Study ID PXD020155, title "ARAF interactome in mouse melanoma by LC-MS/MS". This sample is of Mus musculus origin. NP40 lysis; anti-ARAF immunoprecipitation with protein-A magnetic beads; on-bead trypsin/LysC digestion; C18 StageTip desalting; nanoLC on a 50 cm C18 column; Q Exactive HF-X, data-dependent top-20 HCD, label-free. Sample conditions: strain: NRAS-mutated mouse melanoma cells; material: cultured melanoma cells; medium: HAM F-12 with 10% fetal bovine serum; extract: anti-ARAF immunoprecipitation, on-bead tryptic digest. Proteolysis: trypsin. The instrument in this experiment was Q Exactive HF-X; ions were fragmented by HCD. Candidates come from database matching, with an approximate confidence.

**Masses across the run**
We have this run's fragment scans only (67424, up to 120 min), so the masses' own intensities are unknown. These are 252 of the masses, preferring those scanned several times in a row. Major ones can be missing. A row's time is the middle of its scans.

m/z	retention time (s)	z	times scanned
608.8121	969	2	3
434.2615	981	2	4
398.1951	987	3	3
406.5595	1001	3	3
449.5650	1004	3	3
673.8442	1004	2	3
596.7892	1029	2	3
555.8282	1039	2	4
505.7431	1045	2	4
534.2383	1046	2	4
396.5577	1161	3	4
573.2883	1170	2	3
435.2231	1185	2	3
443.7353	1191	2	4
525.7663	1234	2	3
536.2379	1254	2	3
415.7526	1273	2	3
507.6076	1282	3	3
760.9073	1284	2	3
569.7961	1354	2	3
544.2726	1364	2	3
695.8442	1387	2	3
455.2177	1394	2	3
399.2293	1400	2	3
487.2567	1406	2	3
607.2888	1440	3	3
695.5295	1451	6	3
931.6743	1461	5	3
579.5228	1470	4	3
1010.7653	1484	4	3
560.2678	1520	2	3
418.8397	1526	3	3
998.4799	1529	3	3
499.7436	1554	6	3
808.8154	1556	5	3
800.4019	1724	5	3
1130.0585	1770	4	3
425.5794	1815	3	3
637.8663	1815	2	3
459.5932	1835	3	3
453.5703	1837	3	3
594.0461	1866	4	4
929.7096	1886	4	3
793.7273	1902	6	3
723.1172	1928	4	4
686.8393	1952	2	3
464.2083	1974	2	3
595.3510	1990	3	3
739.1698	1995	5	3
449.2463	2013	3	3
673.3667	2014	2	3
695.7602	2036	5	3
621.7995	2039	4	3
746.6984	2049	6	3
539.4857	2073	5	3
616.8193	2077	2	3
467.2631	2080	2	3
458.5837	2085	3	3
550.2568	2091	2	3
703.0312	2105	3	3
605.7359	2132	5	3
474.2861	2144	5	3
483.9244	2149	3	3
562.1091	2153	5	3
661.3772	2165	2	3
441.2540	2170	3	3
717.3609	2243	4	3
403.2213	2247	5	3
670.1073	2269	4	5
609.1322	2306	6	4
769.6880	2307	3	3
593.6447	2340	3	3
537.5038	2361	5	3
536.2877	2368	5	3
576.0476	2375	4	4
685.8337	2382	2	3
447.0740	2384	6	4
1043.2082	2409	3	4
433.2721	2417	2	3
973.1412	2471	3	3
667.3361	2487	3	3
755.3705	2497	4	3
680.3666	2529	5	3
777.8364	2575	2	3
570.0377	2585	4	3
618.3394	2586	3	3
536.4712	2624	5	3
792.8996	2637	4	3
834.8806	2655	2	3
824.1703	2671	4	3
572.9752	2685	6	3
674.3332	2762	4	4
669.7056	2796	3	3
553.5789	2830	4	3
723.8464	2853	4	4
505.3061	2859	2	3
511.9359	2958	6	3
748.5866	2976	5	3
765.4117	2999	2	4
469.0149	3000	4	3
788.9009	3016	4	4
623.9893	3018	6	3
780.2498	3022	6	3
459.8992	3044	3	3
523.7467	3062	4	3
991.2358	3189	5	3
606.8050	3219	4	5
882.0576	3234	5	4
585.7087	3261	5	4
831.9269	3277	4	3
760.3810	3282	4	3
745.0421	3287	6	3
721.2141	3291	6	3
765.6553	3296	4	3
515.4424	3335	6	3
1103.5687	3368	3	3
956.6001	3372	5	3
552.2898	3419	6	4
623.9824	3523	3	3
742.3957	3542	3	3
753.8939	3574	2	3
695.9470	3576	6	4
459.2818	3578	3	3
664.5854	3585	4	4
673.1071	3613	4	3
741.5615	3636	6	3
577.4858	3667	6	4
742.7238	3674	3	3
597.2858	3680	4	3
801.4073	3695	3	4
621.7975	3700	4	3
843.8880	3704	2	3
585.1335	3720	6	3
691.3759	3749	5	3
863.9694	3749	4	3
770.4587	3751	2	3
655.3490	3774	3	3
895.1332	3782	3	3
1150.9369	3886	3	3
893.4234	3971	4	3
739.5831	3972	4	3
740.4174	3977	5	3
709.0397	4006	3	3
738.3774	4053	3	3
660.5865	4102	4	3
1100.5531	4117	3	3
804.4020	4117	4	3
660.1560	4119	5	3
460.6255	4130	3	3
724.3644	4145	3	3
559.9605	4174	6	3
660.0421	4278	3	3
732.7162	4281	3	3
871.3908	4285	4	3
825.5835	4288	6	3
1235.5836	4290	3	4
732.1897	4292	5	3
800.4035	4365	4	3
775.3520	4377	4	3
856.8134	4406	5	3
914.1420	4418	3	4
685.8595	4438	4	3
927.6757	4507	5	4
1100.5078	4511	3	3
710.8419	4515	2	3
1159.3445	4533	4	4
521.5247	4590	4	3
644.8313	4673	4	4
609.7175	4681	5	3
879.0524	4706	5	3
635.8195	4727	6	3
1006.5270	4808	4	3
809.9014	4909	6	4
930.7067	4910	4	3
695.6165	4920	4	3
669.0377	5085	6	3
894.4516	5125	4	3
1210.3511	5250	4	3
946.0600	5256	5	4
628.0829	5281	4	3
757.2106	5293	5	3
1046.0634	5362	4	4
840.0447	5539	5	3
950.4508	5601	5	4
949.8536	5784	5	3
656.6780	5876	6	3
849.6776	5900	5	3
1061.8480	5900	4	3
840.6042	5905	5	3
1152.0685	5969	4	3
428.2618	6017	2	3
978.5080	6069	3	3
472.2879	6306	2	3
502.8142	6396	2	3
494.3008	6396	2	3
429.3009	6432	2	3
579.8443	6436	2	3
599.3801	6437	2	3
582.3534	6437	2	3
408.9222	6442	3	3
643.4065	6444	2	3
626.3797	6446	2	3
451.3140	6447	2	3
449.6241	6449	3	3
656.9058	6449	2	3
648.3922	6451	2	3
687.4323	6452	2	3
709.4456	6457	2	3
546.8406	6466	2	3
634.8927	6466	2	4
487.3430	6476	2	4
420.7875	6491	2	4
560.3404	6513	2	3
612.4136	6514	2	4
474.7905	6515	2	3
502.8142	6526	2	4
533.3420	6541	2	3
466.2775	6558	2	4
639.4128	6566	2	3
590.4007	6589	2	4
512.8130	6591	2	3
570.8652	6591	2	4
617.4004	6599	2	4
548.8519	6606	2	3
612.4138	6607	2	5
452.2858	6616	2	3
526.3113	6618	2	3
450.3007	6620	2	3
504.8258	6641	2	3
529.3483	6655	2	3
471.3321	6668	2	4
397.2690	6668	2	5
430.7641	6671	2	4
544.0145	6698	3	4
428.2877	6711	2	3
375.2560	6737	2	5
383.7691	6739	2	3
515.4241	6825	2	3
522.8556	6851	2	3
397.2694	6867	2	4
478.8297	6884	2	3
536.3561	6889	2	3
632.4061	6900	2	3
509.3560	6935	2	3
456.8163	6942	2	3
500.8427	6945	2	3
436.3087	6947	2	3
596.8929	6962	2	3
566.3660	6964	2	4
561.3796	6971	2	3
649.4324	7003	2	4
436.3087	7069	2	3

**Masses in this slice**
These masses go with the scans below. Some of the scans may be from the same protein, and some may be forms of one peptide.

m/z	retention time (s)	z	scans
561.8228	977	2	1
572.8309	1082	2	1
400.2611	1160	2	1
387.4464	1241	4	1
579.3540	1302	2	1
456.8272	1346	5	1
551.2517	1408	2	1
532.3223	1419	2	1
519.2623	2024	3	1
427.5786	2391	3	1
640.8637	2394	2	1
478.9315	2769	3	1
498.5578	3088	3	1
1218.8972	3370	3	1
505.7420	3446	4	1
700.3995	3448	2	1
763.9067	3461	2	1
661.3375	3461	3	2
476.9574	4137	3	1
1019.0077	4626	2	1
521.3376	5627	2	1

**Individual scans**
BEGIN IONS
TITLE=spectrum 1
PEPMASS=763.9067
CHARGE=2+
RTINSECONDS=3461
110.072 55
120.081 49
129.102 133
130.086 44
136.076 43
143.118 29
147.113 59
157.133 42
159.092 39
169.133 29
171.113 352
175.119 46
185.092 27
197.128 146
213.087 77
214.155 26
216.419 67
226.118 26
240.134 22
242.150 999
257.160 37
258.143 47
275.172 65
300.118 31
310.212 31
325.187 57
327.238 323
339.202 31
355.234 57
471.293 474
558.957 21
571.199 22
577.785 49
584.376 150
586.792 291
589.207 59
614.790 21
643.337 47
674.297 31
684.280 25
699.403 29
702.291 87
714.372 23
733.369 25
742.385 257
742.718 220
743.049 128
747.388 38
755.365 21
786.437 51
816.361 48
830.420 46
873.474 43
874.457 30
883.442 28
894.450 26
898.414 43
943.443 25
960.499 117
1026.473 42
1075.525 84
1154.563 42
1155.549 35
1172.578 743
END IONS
Annotated peaks: y_1-18 129.102, y_1-17 130.086, a_2 143.118, y_1 147.113, PV-28 internal 169.133, b_2 171.113, PD-28 internal 185.092, PV internal 197.128, PD internal 213.087, a_3 214.155, b_3 242.150, y_2-18 257.160, y_2-17 258.143, y_2 275.172, PDS internal 300.118, LPV internal 310.212, PVQ internal 325.187, a_4 327.238, GALP internal 339.202, b_4 355.234, y_4 471.293, y_11-18^2 577.785, y_5 584.376, y_11^2 586.792, PDSSSD internal 589.207, y_12^2 643.337, y_6 699.403, y_7 786.437, y_8 873.474, b_10 943.443, y_9 960.499, y_10 1075.525, y_11-18 1154.563, y_11-17 1155.549, y_11 1172.578
Shortlist:
1) LGALPDSSSDLPVQK, 99%
Protein: Ribosomal RNA processing protein 1 homolog B (Rrp1b, Q91YK2)

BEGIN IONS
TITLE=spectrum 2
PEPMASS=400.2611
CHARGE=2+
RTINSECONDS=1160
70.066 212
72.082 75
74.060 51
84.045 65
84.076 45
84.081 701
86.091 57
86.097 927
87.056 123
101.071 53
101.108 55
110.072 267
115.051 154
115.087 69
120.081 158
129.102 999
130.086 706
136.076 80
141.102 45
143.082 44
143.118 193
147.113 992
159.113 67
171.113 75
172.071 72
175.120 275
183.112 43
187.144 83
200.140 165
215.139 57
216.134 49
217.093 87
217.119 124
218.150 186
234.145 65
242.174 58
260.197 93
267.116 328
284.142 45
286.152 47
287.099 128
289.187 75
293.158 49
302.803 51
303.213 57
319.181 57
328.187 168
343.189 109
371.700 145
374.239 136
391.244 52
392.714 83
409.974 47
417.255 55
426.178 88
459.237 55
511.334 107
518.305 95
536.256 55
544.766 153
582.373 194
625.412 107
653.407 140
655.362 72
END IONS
Annotated peaks: Imm-V 72.082, Imm-K-17 84.081, Imm-L/I 86.097, Imm-K 101.108, a_2 115.087, y_1-18 129.102, y_1-17 130.086, b_2 143.082, y_1 147.113, y_2-18 200.140, y_2 218.150, y_3 289.187, b_5 511.334, b_6 582.373, a_7 625.412, b_7 653.407
Shortlist:
1) AARLVAAK, 95%
Protein: U4/U6 small nuclear ribonucleoprotein Prp31 (Prpf31, Q8CCF0)

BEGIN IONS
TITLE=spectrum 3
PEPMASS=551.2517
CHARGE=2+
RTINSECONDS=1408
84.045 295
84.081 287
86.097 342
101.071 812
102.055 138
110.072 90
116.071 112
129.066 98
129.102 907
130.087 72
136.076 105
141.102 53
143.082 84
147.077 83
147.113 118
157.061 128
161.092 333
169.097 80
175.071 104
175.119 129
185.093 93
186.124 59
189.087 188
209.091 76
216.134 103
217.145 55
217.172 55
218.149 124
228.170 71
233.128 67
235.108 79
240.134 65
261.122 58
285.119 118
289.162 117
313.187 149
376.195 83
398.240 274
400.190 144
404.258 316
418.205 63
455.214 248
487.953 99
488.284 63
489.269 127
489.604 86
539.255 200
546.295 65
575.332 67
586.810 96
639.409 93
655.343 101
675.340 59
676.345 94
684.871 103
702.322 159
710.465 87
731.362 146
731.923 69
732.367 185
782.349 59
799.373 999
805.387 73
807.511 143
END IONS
Annotated peaks: Imm-Q-17 84.045, Imm-Q 101.071, Imm-Y 136.076, a_2 147.077, b_2-18 157.061, b_2 175.071, y_1 175.119, b_3-18 285.119, y_3 376.195, y_7-18^2 455.214, y_4 539.255, y_5 702.322, y_6-17 782.349, y_6 799.373
Shortlist:
1) SSQPYYNSR, 99%
Protein: Caprin-1 (Caprin1, Q60865)

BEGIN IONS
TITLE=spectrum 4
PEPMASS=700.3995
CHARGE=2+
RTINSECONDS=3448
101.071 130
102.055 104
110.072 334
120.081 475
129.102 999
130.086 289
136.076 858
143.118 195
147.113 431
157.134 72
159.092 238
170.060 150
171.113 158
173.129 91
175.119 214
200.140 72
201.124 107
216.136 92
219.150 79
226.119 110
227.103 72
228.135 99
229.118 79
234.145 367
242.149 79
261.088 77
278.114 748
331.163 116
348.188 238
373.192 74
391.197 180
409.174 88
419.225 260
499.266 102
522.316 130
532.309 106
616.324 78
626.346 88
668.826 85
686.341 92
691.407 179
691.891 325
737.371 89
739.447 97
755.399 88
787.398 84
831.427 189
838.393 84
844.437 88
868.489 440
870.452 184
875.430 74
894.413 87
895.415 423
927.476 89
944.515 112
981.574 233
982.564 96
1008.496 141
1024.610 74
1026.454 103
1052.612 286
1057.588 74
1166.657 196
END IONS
Annotated peaks: Imm-E 102.055, y_1-18 129.102, y_1-17 130.086, a_2 143.118, y_1 147.113, b_2 171.113, y_2-18 216.136, y_2 234.145, b_3 242.149, y_3-17 331.163, y_3 348.188, y_4 419.225, y_9^2 522.316, y_5 532.309, prec-17^2 691.891, b_7 739.447, b_8 868.489, b_9 981.574, a_10 1024.610, b_10 1052.612, b_11 1166.657
Shortlist:
1) AVADRLLEIANSK, 99%
Protein: Ribosomal RNA processing protein 1 homolog B (Rrp1b, Q91YK2)

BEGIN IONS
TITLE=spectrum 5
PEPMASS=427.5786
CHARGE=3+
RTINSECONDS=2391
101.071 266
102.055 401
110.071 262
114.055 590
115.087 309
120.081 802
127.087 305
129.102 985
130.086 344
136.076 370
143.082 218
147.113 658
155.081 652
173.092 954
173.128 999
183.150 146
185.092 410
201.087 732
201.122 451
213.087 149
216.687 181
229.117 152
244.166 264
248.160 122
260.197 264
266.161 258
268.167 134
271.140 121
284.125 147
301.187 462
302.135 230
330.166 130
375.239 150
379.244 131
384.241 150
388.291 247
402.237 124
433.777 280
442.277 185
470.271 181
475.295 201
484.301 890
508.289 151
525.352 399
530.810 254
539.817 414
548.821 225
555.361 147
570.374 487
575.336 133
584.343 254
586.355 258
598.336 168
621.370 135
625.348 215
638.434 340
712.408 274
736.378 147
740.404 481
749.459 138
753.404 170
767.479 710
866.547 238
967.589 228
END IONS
Annotated peaks: Imm-E 102.055, Imm-H 110.071, b_1 114.055, y_1-18 129.102, y_1-17 130.086, y_1 147.113, b_2 185.092, y_2 260.197, AET-18 internal 284.125, AET internal 302.135, ETV internal 330.166, y_6-18^2 375.239, LHK internal 379.244, y_6^2 384.241, y_3 388.291, y_7^2 433.777, y_8-18^2 475.295, y_8^2 484.301, ELHK internal 508.289, y_4 525.352, y_9-18^2 539.817, y_9^2 548.821, y_10-18^2 575.336, y_10^2 584.343, y_5 638.434, y_6-18 749.459, y_6 767.479, y_7 866.547, y_8 967.589
Shortlist:
1) [Acetyl]-AAETVELHKLK, 99%
Protein: SAP domain-containing ribonucleoprotein (Sarnp, Q9D1J3)

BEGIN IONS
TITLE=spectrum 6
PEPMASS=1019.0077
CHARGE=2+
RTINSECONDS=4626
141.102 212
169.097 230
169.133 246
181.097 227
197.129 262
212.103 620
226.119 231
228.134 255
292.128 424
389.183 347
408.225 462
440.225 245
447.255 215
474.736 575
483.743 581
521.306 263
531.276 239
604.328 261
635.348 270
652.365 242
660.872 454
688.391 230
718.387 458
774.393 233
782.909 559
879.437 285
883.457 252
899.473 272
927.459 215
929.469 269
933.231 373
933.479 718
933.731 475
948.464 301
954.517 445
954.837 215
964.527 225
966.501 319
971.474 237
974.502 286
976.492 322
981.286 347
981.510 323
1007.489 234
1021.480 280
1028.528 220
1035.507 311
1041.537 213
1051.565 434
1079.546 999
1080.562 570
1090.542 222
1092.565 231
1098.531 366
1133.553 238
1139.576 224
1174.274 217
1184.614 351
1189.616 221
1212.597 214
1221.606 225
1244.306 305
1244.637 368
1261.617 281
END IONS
Annotated peaks: no ion series assigned
Shortlist: no confident match

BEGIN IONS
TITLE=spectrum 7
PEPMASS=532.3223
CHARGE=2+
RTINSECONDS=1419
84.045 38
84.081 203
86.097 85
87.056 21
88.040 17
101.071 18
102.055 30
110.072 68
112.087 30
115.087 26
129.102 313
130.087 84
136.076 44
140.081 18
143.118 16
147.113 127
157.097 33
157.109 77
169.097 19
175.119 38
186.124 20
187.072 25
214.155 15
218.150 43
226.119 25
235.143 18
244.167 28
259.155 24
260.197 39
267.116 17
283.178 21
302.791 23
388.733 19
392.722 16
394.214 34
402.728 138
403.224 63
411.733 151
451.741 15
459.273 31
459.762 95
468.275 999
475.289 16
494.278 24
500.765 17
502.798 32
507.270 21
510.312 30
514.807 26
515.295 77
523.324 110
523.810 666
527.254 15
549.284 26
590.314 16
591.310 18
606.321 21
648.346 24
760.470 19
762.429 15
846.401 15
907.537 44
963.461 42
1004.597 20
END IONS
Annotated peaks: Imm-K-17 84.081, Imm-L/I 86.097, Imm-R-17 112.087, y_1-18 129.102, y_1-17 130.087, y_1 147.113, y_2 260.197, b_7-17^2 394.214, b_7^2 402.728, b_8^2 459.273, prec-18^2 523.324, prec-17^2 523.810, b_5 549.284, b_6 648.346, y_7 760.470, y_8 907.537
Shortlist:
1) RFSGTVRLK, 99%
Protein: Large ribosomal subunit protein uL1 (Rpl10a, P53026)

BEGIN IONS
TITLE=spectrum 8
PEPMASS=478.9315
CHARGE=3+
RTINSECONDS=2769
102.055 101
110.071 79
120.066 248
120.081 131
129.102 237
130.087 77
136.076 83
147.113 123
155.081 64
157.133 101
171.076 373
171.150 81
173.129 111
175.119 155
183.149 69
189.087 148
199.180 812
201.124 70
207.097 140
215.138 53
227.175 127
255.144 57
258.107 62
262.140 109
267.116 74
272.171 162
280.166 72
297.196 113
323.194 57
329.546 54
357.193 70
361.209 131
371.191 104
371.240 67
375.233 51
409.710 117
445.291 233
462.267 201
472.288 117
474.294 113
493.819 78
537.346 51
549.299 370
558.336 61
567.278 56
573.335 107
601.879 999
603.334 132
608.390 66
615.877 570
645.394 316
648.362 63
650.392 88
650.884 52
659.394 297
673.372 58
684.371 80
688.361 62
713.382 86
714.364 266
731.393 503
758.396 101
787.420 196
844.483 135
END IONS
Annotated peaks: Imm-F 120.081, y_1 175.119, y_3 375.233, y_4 462.267, y_5 549.299, y_6 648.362, b_6 673.372, b_7 787.420
Shortlist:
1) AQRFGLNVSSISR, 90%
Protein: SAP domain-containing ribonucleoprotein (Sarnp, Q9D1J3)

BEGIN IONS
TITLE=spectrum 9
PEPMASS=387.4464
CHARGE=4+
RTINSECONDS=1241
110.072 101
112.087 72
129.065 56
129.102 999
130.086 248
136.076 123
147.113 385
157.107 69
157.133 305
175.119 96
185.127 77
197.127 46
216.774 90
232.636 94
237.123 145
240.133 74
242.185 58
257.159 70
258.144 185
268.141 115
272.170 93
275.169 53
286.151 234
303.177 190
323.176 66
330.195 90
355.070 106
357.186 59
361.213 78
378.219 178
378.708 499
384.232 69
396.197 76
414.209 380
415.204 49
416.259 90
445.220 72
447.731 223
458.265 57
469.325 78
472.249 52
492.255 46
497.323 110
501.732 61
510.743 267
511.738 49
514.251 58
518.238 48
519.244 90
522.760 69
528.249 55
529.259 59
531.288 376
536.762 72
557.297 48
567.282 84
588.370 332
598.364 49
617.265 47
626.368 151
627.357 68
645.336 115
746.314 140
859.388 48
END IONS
Annotated peaks: Imm-R-17 112.087, y_1-18 129.102, y_1-17 130.086, y_1 147.113, y_2-18 257.159, y_2-17 258.144, b_2-18 268.141, y_2 275.169, b_2 286.151, b_3-18 396.197, b_3 414.209, y_7^2 445.220, b_7^2 472.249, y_8-18^2 501.732, y_8^2 510.743, b_8-17^2 528.249, b_8^2 536.762, y_9^2 567.282
Shortlist:
1) REQLMREEAEQK, 99%
Protein: Caprin-1 (Caprin1, Q60865)

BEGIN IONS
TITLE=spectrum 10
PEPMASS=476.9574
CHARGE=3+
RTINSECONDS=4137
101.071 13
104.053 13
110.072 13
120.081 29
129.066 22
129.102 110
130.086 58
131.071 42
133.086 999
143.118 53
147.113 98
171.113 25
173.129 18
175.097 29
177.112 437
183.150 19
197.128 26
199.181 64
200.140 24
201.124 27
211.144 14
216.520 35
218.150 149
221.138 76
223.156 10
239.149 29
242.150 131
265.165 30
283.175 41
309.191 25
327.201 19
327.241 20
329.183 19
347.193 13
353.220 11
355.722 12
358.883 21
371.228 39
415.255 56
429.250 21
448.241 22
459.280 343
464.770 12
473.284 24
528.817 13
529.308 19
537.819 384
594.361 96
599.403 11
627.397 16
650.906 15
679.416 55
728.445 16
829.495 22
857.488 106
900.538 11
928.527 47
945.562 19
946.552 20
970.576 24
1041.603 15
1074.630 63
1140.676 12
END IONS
Annotated peaks: a_2 101.071, Imm-F 120.081, b_2 129.066, y_1-18 129.102, y_1-17 130.086, y_1 147.113, y_2-18 200.140, y_2-17 201.124, y_2 218.150, b_3 242.150, y_3-18 329.183, y_3 347.193, y_4 448.241, y_9-18^2 528.817, y_9-17^2 529.308, y_9^2 537.819, y_10^2 594.361, PIRFI internal 627.397, y_11^2 650.906, y_12^2 679.416, PIRFIT internal 728.445, y_9 1074.630
Shortlist:
1) AGLIPIRFITEAK, 99%
Protein: S1 RNA-binding domain-containing protein 1 (Srbd1, Q497V5)

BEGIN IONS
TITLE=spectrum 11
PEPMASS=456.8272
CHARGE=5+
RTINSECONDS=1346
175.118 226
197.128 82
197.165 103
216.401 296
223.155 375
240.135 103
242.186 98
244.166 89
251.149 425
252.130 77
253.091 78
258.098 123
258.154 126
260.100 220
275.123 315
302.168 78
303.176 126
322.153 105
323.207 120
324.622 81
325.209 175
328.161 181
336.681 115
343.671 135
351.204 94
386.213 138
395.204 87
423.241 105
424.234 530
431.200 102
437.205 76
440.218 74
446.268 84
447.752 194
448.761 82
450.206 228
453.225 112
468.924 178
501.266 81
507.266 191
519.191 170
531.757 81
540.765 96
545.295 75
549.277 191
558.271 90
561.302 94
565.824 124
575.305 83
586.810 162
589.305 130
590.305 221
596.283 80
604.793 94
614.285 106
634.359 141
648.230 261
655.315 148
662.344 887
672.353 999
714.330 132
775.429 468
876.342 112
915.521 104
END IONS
Annotated peaks: b_4^2 260.100, b_2 275.123, b_5^2 324.622, y_10^3 423.241, prec-18^5 453.225, y_11^3 468.924, y_12^3 507.266, b_4 519.191, y_9^2 565.824, y_10^2 634.359, b_5 648.230, b_7 876.342, y_7 915.521
Shortlist:
1) HHEDEIDHHSKEIERLQK, 90%
Protein: ATPase inhibitor, mitochondrial (Atp5if1, O35143)

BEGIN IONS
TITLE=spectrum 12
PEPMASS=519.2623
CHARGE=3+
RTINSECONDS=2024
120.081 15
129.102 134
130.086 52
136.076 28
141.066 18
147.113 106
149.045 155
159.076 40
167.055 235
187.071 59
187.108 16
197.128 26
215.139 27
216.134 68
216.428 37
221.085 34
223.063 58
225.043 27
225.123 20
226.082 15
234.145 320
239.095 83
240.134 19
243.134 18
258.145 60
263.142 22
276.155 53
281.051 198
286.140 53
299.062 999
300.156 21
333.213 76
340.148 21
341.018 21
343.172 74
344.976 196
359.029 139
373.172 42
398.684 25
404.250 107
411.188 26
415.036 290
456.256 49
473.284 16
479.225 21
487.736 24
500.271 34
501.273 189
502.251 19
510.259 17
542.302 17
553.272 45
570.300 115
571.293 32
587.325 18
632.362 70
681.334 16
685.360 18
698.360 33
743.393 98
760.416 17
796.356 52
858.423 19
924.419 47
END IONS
Annotated peaks: y_1-18 129.102, y_1-17 130.086, y_1 147.113, a_2 159.076, b_2 187.071, y_2-18 216.134, y_2 234.145, AVS-18 internal 240.134, AVS internal 258.145, DAV internal 286.140, LDA internal 300.156, y_3 333.213, b_3 343.172, DAVS internal 373.172, b_7^2 398.684, y_4 404.250, b_4 456.256, y_5-17 502.251, a_5 542.302, b_5-17 553.272, b_5 570.300, y_6 632.362, b_6 681.334, y_12^2 685.360, y_7-17 743.393, y_7 760.416, b_7 796.356, y_8-17 858.423, b_8 924.419
Shortlist:
1) GERLNQ[Ammonia-loss]DQLDAVSK, 40%
2) GERLNQDQ[Ammonia-loss]LDAVSK, 5%
3) GERLN[Ammonia-loss]QDQLDAVSK, 5%
Protein: Caprin-1 (Caprin1, Q60865), if the peptide is right

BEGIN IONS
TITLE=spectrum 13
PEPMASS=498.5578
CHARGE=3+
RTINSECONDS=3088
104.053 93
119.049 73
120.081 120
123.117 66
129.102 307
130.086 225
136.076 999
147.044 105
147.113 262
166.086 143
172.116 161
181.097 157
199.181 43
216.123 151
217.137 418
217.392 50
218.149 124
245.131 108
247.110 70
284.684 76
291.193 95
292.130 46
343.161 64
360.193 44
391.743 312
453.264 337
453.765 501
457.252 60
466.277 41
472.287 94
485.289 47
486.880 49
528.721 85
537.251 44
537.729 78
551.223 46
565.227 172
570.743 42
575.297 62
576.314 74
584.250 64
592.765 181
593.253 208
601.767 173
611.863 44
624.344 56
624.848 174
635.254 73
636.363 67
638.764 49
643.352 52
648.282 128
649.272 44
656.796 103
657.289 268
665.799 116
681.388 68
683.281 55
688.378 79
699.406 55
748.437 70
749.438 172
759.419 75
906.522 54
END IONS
Annotated peaks: Imm-F 120.081, y_1-18 129.102, y_1-17 130.086, Imm-Y 136.076, y_1 147.113, y_2 218.149, b_2 292.130, y_9^2 537.251, y_10-18^2 592.765, y_10-17^2 593.253, y_10^2 601.767, y_11-18^2 656.796, y_11-17^2 657.289, y_11^2 665.799
Shortlist:
1) YQEVTNNLEFAK with a calcium ion in place of two protons (+37.947 Da) (unlocalised), 40%
Protein: Caprin-1 (Caprin1, Q60865), if the peptide is right

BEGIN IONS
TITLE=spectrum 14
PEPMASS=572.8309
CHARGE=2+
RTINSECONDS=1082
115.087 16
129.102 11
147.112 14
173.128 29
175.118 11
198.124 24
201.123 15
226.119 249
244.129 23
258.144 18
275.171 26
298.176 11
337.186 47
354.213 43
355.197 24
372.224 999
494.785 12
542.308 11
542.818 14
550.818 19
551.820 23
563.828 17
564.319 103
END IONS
Annotated peaks: no ion series assigned
Shortlist: none found

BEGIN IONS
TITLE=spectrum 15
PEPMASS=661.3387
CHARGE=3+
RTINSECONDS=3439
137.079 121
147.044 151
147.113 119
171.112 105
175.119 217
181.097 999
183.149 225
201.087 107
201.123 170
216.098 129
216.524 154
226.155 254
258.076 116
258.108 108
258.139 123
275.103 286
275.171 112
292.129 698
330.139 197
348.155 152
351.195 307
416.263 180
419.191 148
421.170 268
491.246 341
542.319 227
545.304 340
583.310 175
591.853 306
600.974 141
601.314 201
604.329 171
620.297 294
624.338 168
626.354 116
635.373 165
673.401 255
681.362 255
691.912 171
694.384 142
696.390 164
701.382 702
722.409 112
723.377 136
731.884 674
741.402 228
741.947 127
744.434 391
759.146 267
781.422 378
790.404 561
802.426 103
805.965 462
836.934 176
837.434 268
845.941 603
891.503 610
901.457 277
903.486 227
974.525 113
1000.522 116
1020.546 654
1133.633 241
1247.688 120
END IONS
Annotated peaks: y_1 175.119, VT internal 201.123, TN internal 216.098, QE internal 258.108, b_2-17 275.103, b_2 292.129, TNN internal 330.139, EFA internal 348.155, y_3 416.263, b_3 421.170, y_4 545.304, y_10^2 624.338, y_5 673.401, y_11^2 681.362, y_12-17^2 723.377, y_12^2 731.884, y_6 744.434, y_13^2 781.422, y_14-18^2 836.934, y_14-17^2 837.434, y_14^2 845.941, y_7 891.503, y_15-17^2 901.457, y_8 1020.546, y_9 1133.633, y_10 1247.688
Shortlist:
1) YQEVTNNLEFAKELQR, 99%
Protein: Caprin-1 (Caprin1, Q60865)
Probable second peptide in the scan: IGPKKPLPDHVSIVEPKDEILPTTPISEQK [z=5] - y_1 147.113, b_2 171.112, y_2 275.171, y_4 491.246, y_5 604.329, y_6 701.382, y_7 802.426

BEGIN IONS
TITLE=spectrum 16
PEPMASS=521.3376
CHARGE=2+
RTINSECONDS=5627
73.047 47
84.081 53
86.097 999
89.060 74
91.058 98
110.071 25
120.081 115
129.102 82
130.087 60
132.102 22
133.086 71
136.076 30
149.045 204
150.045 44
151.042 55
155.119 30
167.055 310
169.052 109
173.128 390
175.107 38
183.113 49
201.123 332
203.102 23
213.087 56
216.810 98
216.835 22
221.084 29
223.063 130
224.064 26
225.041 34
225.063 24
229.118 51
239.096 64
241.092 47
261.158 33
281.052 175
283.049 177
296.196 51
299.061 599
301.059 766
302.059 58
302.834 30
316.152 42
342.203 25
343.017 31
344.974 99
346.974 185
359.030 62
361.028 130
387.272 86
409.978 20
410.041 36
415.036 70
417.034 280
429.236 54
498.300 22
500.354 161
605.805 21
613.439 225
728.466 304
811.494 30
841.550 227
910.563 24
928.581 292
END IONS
Annotated peaks: Imm-L/I 86.097, y_1 132.102, a_2 173.128, b_2-18 183.113, b_2 201.123, b_3-18 296.196, SLD internal 316.152, LDL internal 342.203, y_3 387.272, b_4 429.236, DLLR internal 498.300, y_4 500.354, y_5 613.439, y_6 728.466, y_7 841.550, b_8 910.563, y_8 928.581
Shortlist:
1) ISLDLLRVL, 99%
Protein: S1 RNA-binding domain-containing protein 1 (Srbd1, Q497V5)

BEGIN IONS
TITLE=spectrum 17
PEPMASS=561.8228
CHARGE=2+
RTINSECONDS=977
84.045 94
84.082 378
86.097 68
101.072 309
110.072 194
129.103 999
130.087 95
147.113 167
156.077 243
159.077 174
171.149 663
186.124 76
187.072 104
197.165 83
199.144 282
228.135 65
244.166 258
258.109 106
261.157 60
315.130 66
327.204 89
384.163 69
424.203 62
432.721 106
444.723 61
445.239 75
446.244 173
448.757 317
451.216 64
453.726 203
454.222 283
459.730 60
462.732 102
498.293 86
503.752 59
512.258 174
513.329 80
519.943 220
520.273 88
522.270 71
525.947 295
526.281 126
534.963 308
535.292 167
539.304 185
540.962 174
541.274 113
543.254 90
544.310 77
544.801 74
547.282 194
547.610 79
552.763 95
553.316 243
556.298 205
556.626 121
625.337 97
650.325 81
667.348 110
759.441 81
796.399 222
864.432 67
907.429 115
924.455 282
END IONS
Annotated peaks: Imm-Q-17 84.045, Imm-K-17 84.082, Imm-L/I 86.097, Imm-Q 101.072, Imm-H 110.072, y_1 156.077, y_3 384.163, y_7-17^2 432.721, y_4 512.258, prec-17^2 553.316, y_5 625.337, y_7-17 864.432
Shortlist:
1) KIQQLKNNH, 90%
Protein: ATPase inhibitor, mitochondrial (Atp5if1, O35143)
Probable second peptide in the scan: VVQEQGTHPK [z=2] - y_1 147.113, b_2 199.144, y_2 244.166, b_3 327.204, y_6 667.348, y_7 796.399, y_8 924.455

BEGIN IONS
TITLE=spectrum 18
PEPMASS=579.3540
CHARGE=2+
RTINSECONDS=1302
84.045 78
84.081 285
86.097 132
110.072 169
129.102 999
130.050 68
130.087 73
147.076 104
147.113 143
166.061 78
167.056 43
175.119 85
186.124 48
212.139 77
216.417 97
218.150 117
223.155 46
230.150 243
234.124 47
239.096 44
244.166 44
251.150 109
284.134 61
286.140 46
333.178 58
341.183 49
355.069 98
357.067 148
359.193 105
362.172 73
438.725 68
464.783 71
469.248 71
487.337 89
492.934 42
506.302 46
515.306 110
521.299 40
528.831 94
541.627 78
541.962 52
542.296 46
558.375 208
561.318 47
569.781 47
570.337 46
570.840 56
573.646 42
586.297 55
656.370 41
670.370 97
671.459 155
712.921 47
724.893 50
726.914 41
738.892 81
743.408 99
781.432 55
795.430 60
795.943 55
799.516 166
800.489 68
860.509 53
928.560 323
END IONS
Annotated peaks: Imm-E-18 84.045, Imm-K-17 84.081, Imm-L/I 86.097, y_1-18 129.102, y_1-17 130.087, y_1 147.113, b_2-18 212.139, b_2 230.150, b_3-18 341.183, b_3 359.193, y_8^2 464.783, y_4 487.337, b_9^2 506.302, y_9^2 528.831, y_5 558.375, prec-17^2 570.840, y_6 671.459, y_7 799.516, y_8 928.560
Shortlist:
1) TKEQLAALRK, 99%
Protein: ATPase inhibitor, mitochondrial (Atp5if1, O35143)

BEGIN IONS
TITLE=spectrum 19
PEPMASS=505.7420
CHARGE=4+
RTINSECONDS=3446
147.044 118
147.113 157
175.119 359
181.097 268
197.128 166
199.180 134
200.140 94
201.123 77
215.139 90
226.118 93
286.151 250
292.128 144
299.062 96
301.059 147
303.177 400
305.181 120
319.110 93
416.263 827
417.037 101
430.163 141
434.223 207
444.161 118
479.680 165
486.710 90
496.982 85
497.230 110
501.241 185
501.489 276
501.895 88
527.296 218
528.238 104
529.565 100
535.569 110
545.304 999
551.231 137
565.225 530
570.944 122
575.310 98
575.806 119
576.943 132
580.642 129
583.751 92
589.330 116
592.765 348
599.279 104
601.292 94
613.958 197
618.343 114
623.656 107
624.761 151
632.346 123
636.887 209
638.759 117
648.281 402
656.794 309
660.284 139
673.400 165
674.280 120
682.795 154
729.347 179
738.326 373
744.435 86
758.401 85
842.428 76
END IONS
Annotated peaks: y_1 175.119, y_2-17 286.151, b_2 292.128, y_2 303.177, y_3 416.263, prec-18^4 501.241, prec-17^4 501.489, y_4-18 527.296, y_4 545.304, y_14^3 576.943, y_5 673.400, b_12^2 738.326, y_6 744.435
Shortlist:
1) YQEVTNNLEFAKELQR with a calcium ion in place of two protons (+37.947 Da); the site is not settled, 40%
Protein: Caprin-1 (Caprin1, Q60865), if the peptide is right

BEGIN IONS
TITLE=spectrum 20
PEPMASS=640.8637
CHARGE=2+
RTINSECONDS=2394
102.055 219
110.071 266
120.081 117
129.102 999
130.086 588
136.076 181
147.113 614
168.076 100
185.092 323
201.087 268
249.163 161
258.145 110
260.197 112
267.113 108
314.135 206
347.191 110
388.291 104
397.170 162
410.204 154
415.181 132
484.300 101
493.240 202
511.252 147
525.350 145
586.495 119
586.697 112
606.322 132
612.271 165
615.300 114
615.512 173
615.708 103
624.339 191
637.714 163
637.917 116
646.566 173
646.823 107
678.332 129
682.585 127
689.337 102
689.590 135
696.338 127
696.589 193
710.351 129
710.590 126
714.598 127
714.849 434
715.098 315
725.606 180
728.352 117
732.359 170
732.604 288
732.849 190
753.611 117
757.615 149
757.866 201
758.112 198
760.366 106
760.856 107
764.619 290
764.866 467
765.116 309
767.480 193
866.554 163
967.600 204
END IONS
The same neutral mass as scan 5, at another charge and at about the same time. Shared peaks include scan 5's y_1, y_2, y_3, y_4, y_6, y_7, y_8 and y_8^2.
Annotated peaks: Imm-E 102.055, Imm-H 110.071, y_1-18 129.102, y_1-17 130.086, y_1 147.113, b_2 185.092, y_2 260.197, b_3 314.135, y_3 388.291, b_4-18 397.170, b_4 415.181, y_8^2 484.300, y_4 525.350, y_6 767.480, y_7 866.554, y_8 967.600
Shortlist:
1) [Acetyl]-AAETVELHKLK, 99%
Protein: SAP domain-containing ribonucleoprotein (Sarnp, Q9D1J3)

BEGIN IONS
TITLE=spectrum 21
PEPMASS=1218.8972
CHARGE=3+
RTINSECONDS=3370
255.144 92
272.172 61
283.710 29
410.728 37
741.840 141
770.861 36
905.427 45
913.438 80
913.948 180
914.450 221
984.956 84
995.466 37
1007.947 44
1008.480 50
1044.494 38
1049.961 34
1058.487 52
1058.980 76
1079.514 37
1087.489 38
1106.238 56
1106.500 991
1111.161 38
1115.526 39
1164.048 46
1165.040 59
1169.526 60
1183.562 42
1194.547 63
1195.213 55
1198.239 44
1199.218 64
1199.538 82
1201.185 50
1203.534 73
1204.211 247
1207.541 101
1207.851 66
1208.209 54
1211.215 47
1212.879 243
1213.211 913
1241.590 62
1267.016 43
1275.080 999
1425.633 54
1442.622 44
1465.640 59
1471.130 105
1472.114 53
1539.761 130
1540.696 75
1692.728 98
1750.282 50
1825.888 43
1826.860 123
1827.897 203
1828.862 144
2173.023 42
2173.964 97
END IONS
Annotated peaks: y_2-17 255.144, y_2 272.172, b_14^2 741.840, b_19^2 1007.947, b_20-17^2 1049.961, b_20^2 1058.487, b_20^2 13C 1058.980, b_11 1106.500, b_22^2 1164.048, y_21^2 1165.040, b_23^2 1207.541, prec-18^3 1212.879, prec-17^3 1213.211, y_11 1241.590, y_23^2 1275.080, y_13-17 1425.633, y_26^2 1442.622, b_14-17 1465.640, y_20 2173.023
Shortlist:
1) GPANGFR[Methyl]GGYDGYRPSFSNTPNSGYSQSQFTAPR, 30%
Protein: Caprin-1 (Caprin1, Q60865), if the peptide is right

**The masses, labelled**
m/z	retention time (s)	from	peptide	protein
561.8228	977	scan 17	KIQQLKNNH	Atp5if1
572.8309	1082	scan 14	not assigned	-
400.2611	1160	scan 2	AARLVAAK	Prpf31
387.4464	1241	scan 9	REQLMREEAEQK	Caprin1
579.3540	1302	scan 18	TKEQLAALRK	Atp5if1
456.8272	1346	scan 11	HHEDEIDHHSKEIERLQK	Atp5if1
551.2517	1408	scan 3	SSQPYYNSR	Caprin1
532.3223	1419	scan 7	RFSGTVRLK	Rpl10a
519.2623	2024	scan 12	GERLNQ[Ammonia-loss]DQLDAVSK (only a guess)	Caprin1, if the peptide is right
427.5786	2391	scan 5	[Acetyl]-AAETVELHKLK	Sarnp
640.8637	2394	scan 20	[Acetyl]-AAETVELHKLK	Sarnp
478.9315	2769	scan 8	AQRFGLNVSSISR	Sarnp
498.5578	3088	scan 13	YQEVTNNLEFAK and a calcium ion in place of two protons (+37.947 Da), position not fixed by the fragments (only a guess)	Caprin1, if the peptide is right
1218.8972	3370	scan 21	GPANGFR[Methyl]GGYDGYRPSFSNTPNSGYSQSQFTAPR (only a guess)	Caprin1, if the peptide is right
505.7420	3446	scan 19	YQEVTNNLEFAKELQR with a calcium ion in place of two protons (+37.947 Da); the site is not settled (only a guess)	Caprin1, if the peptide is right
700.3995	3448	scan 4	AVADRLLEIANSK	Rrp1b
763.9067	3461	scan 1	LGALPDSSSDLPVQK	Rrp1b
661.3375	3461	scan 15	YQEVTNNLEFAKELQR	Caprin1
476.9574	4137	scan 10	AGLIPIRFITEAK	Srbd1
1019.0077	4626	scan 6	not assigned	-
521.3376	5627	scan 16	ISLDLLRVL	Srbd1

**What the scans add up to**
- Scans 1 and 4: 2 peptides of Ribosomal RNA processing protein 1 homolog B (Rrp1b, Q91YK2). These scans cover residues 295-307 and 508-522 of its 724 residues.
- Scans 3, 9 and 15: 3 peptides of Caprin-1 (Caprin1, Q60865). These scans cover residues 97-112, 131-142 and 598-606 of its 707 residues. Scans 12, 13, 19 and 21 may belong here too.
- Scans 5, 8 and 20: 2 peptides of SAP domain-containing ribonucleoprotein (Sarnp, Q9D1J3). These scans cover residues 2-12 and 154-166 of its 210 residues.
- Scans 10 and 16: 2 peptides of S1 RNA-binding domain-containing protein 1 (Srbd1, Q497V5). These scans cover residues 930-942 and 974-982 of its 982 residues.
- Scans 11, 17 and 18: 3 peptides of ATPase inhibitor, mitochondrial (Atp5if1, O35143). These scans cover residues 63-90 and 98-106 of its 106 residues.